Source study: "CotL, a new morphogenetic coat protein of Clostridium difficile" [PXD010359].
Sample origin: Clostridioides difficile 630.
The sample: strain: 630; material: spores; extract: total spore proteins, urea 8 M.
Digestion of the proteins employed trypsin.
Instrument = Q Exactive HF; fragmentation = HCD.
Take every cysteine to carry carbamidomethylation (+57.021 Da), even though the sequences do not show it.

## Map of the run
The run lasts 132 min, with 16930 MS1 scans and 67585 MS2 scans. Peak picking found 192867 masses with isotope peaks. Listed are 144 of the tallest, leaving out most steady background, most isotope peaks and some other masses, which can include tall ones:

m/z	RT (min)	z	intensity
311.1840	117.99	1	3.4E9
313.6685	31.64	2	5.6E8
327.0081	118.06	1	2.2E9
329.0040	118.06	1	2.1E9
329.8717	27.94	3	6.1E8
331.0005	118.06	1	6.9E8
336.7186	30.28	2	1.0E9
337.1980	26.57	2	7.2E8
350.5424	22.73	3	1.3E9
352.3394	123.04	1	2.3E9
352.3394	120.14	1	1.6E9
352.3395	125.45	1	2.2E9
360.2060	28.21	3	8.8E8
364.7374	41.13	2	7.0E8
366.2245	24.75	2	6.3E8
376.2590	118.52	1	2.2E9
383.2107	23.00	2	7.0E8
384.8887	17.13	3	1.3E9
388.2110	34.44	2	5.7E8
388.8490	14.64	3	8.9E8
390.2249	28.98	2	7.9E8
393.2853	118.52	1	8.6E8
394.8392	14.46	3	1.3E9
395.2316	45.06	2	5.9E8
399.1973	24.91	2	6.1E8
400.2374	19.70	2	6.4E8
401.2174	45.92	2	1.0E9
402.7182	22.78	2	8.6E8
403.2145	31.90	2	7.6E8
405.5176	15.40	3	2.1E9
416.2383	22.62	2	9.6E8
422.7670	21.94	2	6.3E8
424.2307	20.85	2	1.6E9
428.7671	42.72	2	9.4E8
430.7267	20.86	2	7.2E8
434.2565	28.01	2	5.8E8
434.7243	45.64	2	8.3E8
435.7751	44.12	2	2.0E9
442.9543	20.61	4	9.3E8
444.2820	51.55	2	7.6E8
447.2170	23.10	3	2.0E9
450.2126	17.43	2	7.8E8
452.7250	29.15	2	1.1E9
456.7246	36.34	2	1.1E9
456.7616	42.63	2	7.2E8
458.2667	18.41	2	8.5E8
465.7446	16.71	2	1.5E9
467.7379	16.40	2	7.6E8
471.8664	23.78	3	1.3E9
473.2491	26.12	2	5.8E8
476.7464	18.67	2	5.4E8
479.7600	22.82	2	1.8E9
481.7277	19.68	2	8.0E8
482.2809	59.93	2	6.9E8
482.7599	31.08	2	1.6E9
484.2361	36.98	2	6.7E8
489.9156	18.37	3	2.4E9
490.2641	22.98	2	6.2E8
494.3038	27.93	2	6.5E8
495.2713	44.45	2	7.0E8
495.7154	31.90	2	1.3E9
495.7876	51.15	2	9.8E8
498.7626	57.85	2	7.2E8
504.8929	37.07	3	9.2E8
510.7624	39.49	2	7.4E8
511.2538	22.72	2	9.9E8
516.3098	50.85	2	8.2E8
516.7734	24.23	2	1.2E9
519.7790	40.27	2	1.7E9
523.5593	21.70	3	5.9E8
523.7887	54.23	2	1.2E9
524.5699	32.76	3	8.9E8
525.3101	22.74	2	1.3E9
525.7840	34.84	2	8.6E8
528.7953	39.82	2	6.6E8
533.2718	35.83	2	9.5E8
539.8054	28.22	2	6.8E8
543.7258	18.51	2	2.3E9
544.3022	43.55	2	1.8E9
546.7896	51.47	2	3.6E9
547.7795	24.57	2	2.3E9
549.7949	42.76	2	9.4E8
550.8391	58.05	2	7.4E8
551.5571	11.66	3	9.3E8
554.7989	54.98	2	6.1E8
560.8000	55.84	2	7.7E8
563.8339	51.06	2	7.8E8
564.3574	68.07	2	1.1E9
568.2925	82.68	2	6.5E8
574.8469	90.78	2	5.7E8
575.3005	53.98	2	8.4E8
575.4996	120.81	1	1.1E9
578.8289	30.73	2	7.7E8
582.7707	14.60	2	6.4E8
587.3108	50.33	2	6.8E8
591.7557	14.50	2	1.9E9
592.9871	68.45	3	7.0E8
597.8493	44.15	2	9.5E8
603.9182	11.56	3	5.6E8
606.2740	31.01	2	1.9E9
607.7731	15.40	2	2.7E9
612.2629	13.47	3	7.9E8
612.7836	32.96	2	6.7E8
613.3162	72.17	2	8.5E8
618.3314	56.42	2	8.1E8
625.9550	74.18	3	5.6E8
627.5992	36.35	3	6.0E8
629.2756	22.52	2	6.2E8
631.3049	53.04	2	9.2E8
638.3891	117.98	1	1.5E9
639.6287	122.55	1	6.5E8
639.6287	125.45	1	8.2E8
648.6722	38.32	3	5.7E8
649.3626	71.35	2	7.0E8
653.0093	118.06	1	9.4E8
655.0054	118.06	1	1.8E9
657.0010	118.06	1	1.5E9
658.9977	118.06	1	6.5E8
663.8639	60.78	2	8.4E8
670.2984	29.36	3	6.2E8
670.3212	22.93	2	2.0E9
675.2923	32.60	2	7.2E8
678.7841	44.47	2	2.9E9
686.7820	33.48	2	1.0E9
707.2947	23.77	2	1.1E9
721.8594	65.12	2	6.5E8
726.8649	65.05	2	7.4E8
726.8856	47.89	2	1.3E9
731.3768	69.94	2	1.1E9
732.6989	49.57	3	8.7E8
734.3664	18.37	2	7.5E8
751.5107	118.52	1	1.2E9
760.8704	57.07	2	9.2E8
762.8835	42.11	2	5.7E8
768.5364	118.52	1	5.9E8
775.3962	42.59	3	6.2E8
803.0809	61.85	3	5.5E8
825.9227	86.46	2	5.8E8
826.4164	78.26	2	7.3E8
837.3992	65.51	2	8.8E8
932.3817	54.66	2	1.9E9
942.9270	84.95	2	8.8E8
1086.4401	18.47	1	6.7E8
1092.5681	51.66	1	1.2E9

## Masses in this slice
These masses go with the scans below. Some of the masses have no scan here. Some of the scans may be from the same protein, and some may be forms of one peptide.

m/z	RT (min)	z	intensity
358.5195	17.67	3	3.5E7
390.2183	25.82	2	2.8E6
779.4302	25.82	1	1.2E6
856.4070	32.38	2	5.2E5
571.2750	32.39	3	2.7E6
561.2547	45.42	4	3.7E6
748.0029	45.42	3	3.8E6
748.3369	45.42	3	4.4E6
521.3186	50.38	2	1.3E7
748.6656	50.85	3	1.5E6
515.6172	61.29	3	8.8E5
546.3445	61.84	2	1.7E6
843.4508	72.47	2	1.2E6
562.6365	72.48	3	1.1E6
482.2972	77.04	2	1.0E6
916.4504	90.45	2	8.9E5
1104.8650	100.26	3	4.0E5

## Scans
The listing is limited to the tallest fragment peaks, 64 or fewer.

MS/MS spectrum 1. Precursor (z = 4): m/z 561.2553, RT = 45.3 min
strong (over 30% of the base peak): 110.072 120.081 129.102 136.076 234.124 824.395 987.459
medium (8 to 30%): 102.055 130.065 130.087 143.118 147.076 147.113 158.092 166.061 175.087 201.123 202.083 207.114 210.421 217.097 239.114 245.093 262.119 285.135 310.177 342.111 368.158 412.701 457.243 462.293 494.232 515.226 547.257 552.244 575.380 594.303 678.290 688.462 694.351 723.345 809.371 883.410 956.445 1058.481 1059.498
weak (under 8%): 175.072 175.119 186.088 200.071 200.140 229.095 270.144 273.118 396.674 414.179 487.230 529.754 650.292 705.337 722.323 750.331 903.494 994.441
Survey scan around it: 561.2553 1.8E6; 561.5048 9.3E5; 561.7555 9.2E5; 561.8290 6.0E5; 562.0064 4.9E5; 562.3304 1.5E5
Top candidate: NFNLHNNESNAYTEHFYK [0.99]
Marked peaks:
ion	m/z
y1	147.113
y2	310.177
y3	457.243
y4	594.303
y5	723.345
y6	824.395
y6²⁺	412.701
y7	987.459
y7²⁺	494.232
y8²⁺	529.754
b2	262.119
y1-H2O	129.102
y1-NH3	130.087
y2-NH3²⁺	147.076
y5-H2O	705.337
b2-NH3	245.093
a2	234.124
int. NA-CO	158.092
int. NA	186.088
int. SN	202.083
int. NN	229.095
int. SNA	273.118
int. HF	285.135
int. TEH	368.158
int. EHF	414.179
int. TEHF	515.226
E immonium	102.055
H immonium	110.072
F immonium	120.081
Y immonium	136.076

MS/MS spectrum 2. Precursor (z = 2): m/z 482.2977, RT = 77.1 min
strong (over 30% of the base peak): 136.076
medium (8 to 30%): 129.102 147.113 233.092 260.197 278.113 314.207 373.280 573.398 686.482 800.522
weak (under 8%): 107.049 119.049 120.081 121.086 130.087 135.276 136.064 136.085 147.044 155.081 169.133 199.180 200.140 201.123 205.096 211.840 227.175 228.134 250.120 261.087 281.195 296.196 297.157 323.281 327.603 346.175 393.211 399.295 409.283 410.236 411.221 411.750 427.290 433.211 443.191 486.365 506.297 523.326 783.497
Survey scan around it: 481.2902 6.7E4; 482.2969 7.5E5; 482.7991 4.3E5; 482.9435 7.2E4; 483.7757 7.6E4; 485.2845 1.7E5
Top candidate: YNLSILLK [0.99]
Marked peaks:
ion	m/z
y1	147.113
y2	260.197
y3	373.280
y4	486.365
y5	573.398
y6	686.482
y7	800.522
b2	278.113
y1-H2O	129.102
y1-NH3	130.087
y7-NH3	783.497
b2-NH3	261.087
a2	250.120
int. IL-CO	199.180
int. NL-CO	200.140
int. LS	201.123
int. IL	227.175
int. NL	228.134
int. LSI-H2O	296.196
int. LSI	314.207
int. LSIL	427.290
Y immonium	136.076

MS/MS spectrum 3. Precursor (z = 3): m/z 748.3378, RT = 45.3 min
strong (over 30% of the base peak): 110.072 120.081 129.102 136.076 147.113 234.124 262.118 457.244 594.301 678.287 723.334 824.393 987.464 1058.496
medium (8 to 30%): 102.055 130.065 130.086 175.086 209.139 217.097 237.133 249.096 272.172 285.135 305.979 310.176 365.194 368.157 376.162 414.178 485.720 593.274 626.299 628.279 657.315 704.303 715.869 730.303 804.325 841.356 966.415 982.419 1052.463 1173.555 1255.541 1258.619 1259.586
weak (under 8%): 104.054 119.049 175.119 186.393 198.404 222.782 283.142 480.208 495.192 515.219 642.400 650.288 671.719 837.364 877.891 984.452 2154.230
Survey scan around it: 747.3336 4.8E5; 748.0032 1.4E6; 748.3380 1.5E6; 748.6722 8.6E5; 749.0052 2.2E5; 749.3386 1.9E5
Top candidate: NFNLHNNESNAYTEHFYK picked at isotope +1 [0.99]
Marked peaks:
ion	m/z
y1	147.113
y2	310.176
y3	457.244
y4	594.301
y5	723.334
y6	824.393
y7	987.464
y8	1058.496
y10	1259.586
b2	262.118
b3	376.162
b5	626.299
b11	1255.541
b11²⁺	628.279
y1-H2O	129.102
y1-NH3	130.086
y7-NH3²⁺	485.720
y16-NH3²⁺	982.419
b7-NH3	837.364
b8-NH3	966.415
b9-H2O	1052.463
a2	234.124
int. HF	285.135
int. NLH	365.194
int. TEH	368.157
int. EHF	414.178
int. HNNE	495.192
E immonium	102.055
H immonium	110.072
F immonium	120.081
Y immonium	136.076

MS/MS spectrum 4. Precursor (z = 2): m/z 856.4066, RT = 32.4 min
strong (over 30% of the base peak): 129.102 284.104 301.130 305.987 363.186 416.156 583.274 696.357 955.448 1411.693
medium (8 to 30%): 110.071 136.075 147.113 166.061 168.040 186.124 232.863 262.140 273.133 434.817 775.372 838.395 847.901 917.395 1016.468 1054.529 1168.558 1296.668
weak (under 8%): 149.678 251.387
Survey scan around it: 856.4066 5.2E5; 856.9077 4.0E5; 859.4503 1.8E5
Top candidate: YHDKNVCVLGYTDK [0.99]
Marked peaks:
ion	m/z
y1	147.113
y2	262.140
y3	363.186
y5	583.274
y6	696.357
y8	955.448
y9	1054.529
y10	1168.558
y11	1296.668
y12	1411.693
b2	301.130
b3	416.156
b7	917.395
b8	1016.468
y1-H2O	129.102
a2	273.133
p-NH3²⁺	847.901
H immonium	110.071
Y immonium	136.075

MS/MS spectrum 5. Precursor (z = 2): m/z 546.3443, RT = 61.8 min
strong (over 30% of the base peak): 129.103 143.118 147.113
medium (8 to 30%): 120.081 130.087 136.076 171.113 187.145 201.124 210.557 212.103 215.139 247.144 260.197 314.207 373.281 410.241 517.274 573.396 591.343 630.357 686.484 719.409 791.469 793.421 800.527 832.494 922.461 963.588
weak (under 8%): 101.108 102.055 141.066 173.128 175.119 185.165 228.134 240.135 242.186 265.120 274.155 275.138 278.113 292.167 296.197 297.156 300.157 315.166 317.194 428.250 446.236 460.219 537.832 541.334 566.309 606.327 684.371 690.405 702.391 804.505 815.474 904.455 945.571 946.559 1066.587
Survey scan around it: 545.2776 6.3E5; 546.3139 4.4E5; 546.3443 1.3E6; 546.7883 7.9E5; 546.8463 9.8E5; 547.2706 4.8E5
Compared with scan 2, this peptide measures about 128.09 Da heavier. Recurring here: scan 2's y1, y2, y3, y5, y6 and y7.
Top candidate: KYNLSILLK [0.99]
Marked peaks:
ion	m/z
y1	147.113
y2	260.197
y3	373.281
y5	573.396
y6	686.484
y7	800.527
y8	963.588
b2	292.167
b5	606.327
b6	719.409
b7	832.494
b8	945.571
y1-H2O	129.103
y1-NH3	130.087
y2-H2O	242.186
y8-NH3	946.559
b2-H2O	274.155
b2-NH3	275.138
b7-NH3	815.474
a1	101.108
a7	804.505
p-NH3²⁺	537.832
int. LSI-H2O	296.197
int. NLS-H2O	297.156
int. LSI	314.207
int. NLS	315.166
int. NLSI	428.250
Y immonium	136.076
Likely also present: GIEYLAEAAR, 2+, precursor 546.79. Ions: b2 171.113, y1 175.119, b3 300.157, y3 317.194, y4 446.236, y5 517.274, y6 630.357, y7 793.421, y8 922.461

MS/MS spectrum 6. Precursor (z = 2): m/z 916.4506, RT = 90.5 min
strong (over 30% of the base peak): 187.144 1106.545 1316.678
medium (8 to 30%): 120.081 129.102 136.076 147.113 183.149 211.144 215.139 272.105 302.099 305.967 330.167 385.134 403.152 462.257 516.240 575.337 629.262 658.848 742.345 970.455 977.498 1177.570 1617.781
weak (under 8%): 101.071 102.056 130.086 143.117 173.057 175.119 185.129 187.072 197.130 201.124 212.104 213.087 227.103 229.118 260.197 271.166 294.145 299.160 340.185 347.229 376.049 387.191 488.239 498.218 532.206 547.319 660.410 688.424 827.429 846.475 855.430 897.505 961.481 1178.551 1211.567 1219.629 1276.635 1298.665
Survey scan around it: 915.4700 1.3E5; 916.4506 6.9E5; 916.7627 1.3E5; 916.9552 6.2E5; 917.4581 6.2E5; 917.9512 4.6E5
Top candidate: TLDGEPIECEIIDSLK [0.99]
Marked peaks:
ion	m/z
y1	147.113
y2	260.197
y3	347.229
y4	462.257
y5	575.337
y6	688.424
y8	977.498
y9	1106.545
y10	1219.629
y11	1316.678
y11²⁺	658.848
y14	1617.781
b2	215.139
b3	330.167
b4	387.191
y1-H2O	129.102
y1-NH3	130.086
y11-H2O	1298.665
b2-H2O	197.130
b5-H2O	498.218
a2	187.144
int. DG	173.057
int. PI-CO	183.149
int. GE	187.072
int. SL	201.124
int. PI	211.144
int. EP	227.103
int. LD	229.118
int. DGE	302.099
int. EPI	340.185
int. IECE	532.206
int. PIECE	629.262
int. PIECEI	742.345
E immonium	102.056

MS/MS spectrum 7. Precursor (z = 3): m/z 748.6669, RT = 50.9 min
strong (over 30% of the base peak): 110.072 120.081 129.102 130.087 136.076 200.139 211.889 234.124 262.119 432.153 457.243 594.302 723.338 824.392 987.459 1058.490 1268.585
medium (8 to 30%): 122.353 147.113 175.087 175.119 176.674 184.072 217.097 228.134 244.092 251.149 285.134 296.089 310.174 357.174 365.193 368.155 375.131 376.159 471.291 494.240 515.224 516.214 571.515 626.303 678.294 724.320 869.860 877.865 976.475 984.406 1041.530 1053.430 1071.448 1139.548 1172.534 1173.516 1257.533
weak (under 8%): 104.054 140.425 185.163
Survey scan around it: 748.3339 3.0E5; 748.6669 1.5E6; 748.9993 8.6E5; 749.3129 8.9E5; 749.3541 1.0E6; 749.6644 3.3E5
Top candidate: NFNLHNN(deam)ESNAYTEHFYK picked at isotope +1 [0.45]; NFNLHN(deam)NESNAYTEHFYK picked at isotope +1 [0.40]
Marked peaks under the best match:
ion	m/z
y1	147.113
y2	310.174
y3	457.243
y4	594.302
y5	723.338
y6	824.392
y7	987.459
y7²⁺	494.240
y8	1058.490
y9	1172.534
y14²⁺	877.865
b2	262.119
b3	376.159
b5	626.303
b8	984.406
b9	1071.448
y1-H2O	129.102
y1-NH3	130.087
b9-H2O	1053.430
a2	234.124
int. NL-CO	200.139
int. NL	228.134
int. LH	251.149
int. HF	285.134
int. NLH	365.193
int. TEH	368.155
int. TEHF	515.224
H immonium	110.072
F immonium	120.081
Y immonium	136.076

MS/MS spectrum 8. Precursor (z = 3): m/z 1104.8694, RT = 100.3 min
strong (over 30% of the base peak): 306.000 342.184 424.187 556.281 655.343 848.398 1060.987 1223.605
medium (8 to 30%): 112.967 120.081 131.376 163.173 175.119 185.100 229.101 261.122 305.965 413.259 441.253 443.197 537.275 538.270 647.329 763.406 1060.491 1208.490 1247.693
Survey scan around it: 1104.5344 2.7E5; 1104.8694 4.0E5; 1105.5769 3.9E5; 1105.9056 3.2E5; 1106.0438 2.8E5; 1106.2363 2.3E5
Top candidate: DVPMIVPYYIPGQEEENLDFLSNCGAALR picked at isotope +2 [0.85]
Marked peaks:
ion	m/z
y1	175.119
y6	647.329
y8	848.398
y19²⁺	1060.491
b4	443.197
b5	556.281
b6	655.343
b5-H2O	538.270
int. PM	229.101
int. PY	261.122
int. PMI	342.184
int. PYY	424.187
int. VPMI	441.253
int. PYYI	537.275
F immonium	120.081
y19²⁺+i	1060.987

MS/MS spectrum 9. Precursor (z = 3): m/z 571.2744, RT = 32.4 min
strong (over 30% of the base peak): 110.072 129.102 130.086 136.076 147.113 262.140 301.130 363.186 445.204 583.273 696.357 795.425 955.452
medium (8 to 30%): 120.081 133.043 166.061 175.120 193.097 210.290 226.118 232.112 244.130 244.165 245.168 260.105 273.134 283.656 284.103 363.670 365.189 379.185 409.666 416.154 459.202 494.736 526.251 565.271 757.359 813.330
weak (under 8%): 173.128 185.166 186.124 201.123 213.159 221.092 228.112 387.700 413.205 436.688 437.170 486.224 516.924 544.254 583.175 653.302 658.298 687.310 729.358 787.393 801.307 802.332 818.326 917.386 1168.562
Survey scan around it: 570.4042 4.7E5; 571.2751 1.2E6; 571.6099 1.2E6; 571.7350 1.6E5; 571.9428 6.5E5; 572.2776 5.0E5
The same neutral mass as scan 4, in a different charge state and at about the same time. Recurring here: that scan's b7, y1, y2, y3, y5, y6, y8 and y10.
Top candidate: YHDKNVCVLGYTDK [0.99]
Marked peaks:
ion	m/z
y1	147.113
y2	262.140
y3	363.186
y4	526.251
y5	583.273
y6	696.357
y7	795.425
y8	955.452
y10	1168.562
y13³⁺	516.924
b2	301.130
b3	416.154
b4	544.254
b5	658.298
b6	757.359
b6²⁺	379.185
b7	917.386
b7²⁺	459.202
b9²⁺	565.271
y1-H2O	129.102
y1-NH3	130.086
y2-H2O	244.130
a2	273.134
int. VL-CO	185.166
int. GY-CO	193.097
int. VL	213.159
int. GY	221.092
int. VC-CO	232.112
int. VC	260.105
int. GYTD	437.170
H immonium	110.072
C(cam) immonium	133.043
Y immonium	136.076

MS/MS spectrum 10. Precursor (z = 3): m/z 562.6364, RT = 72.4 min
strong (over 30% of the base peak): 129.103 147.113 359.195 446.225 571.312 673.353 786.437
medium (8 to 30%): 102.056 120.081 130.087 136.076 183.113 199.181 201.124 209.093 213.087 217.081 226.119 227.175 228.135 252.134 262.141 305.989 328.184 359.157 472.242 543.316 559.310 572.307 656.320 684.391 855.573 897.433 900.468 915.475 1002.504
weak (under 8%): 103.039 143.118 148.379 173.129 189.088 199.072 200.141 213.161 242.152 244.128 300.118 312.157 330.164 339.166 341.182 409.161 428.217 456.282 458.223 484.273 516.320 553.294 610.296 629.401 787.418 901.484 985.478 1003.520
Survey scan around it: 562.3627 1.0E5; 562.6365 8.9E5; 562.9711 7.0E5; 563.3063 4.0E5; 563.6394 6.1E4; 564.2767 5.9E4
Top candidate: DKDIVLSELNLSPDK [0.99]
Marked peaks:
ion	m/z
y1	147.113
y2	262.141
y3	359.195
y4	446.225
y5	559.310
y6	673.353
y7	786.437
y8	915.475
y9	1002.504
b2	244.128
b3	359.157
b4	472.242
b5	571.312
b6	684.391
b8	900.468
y1-H2O	129.103
y1-NH3	130.087
y3-H2O	341.182
y4-H2O	428.217
y6-NH3	656.320
y9-NH3	985.478
b2-H2O	226.119
b5-H2O	553.294
a5	543.316
int. LS-CO	173.129
int. LS-H2O	183.113
int. SE-CO	189.088
int. SE-H2O	199.072
int. LN-CO	200.141
int. LS	201.124
int. PD	213.087
int. IV	213.161
int. SE	217.081
int. LN	228.135
int. SPD	300.118
int. LSE-H2O	312.157
int. LSE	330.164
int. KDIV	456.282
E immonium	102.056

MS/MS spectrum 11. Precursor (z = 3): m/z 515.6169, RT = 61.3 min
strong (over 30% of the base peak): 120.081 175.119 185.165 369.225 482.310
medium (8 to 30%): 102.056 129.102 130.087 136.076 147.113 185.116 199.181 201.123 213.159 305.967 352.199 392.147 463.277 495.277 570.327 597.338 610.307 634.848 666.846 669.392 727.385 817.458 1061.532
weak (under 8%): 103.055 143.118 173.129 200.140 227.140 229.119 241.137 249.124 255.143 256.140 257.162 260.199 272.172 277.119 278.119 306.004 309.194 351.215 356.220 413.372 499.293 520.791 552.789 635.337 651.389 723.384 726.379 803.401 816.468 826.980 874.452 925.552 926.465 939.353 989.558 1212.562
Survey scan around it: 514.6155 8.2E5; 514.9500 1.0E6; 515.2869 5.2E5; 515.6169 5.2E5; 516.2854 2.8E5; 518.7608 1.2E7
Top candidate: VLIDDPSRLEM(ox)LK [0.95]
Marked peaks:
ion	m/z
y1	147.113
y2	260.199
y8	989.558
y8²⁺	495.277
y9²⁺	552.789
y10²⁺	610.307
y11²⁺	666.846
y12²⁺	723.384
b2	213.159
y1-H2O	129.102
y1-NH3	130.087
y8-CH4SO	925.552
y8-CH4SO²⁺	463.277
y9-CH4SO²⁺	520.791
y11-CH4SO²⁺	634.848
b6-H2O	635.337
a2	185.165
E immonium	102.056

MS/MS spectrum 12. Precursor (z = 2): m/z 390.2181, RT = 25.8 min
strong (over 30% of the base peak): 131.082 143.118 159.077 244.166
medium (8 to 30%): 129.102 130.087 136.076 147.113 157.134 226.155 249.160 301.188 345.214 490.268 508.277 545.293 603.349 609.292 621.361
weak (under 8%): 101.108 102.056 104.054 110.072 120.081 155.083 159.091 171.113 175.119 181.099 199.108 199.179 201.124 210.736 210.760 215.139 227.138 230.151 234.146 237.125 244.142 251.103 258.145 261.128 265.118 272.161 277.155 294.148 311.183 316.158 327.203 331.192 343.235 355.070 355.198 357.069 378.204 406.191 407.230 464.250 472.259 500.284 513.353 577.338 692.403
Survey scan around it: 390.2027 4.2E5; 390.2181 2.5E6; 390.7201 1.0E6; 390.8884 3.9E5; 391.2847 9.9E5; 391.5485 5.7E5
Top candidate: SAIYTPK [0.99]
Marked peaks:
ion	m/z
y1	147.113
y2	244.166
y3	345.214
y4	508.277
y5	621.361
y5²⁺	311.183
y6	692.403
b2	159.077
b3	272.161
y1-H2O	129.102
y1-NH3	130.087
y2-H2O	226.155
y2-NH3	227.138
y3-H2O	327.203
y4-H2O	490.268
y5-H2O	603.349
a2	131.082
int. TP-CO	171.113
int. TP-H2O	181.099
int. TP	199.108
int. YT-CO	237.125
int. IY-CO	249.160
int. YT	265.118
int. IY	277.155
int. IYT	378.204
K immonium	101.108
Y immonium	136.076

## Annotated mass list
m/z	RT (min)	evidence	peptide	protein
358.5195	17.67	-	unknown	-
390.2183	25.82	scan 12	SAIYTPK	Glycosyl transferase (Q18CA1)
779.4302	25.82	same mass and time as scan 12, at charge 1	SAIYTPK	Glycosyl transferase (Q18CA1)
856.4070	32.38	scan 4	YHDKNVCVLGYTDK	Glycosyl transferase (Q18CA1)
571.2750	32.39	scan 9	YHDKNVCVLGYTDK	Glycosyl transferase (Q18CA1)
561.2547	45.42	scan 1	NFNLHNNESNAYTEHFYK	Glycosyl transferase (Q18CA1)
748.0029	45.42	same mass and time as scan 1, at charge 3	NFNLHNNESNAYTEHFYK	Glycosyl transferase (Q18CA1)
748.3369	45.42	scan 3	NFNLHNNESNAYTEHFYK picked at isotope +1	Glycosyl transferase (Q18CA1)
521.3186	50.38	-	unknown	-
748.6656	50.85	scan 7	NFNLHNN(deam)ESNAYTEHFYK picked at isotope +1 (uncertain)	Glycosyl transferase (Q18CA1)
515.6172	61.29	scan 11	VLIDDPSRLEM(ox)LK	Glycosyl transferase (Q18CA1)
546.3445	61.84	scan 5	KYNLSILLK	Glycosyl transferase (Q18CA1)
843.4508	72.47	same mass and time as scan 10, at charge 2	DKDIVLSELNLSPDK	Glycosyl transferase (Q18CA1)
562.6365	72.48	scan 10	DKDIVLSELNLSPDK	Glycosyl transferase (Q18CA1)
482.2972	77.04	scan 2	YNLSILLK	Glycosyl transferase (Q18CA1)
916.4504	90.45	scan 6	TLDGEPIECEIIDSLK	Glycosyl transferase (Q18CA1)
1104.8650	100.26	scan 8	DVPMIVPYYIPGQEEENLDFLSNCGAALR picked at isotope +2	Glycosyl transferase (Q18CA1)

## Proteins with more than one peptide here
- Scans 1, 2, 3, 4, 5, 6, 7, 8, 9, 10, 11 and 12: 9 peptides of Glycosyl transferase (CD630_00190, Q18CA1). These scans cover residues 31-46, 63-69, 130-147, 216-230, 283-296, 323-351 and 355-376 of its 401 residues.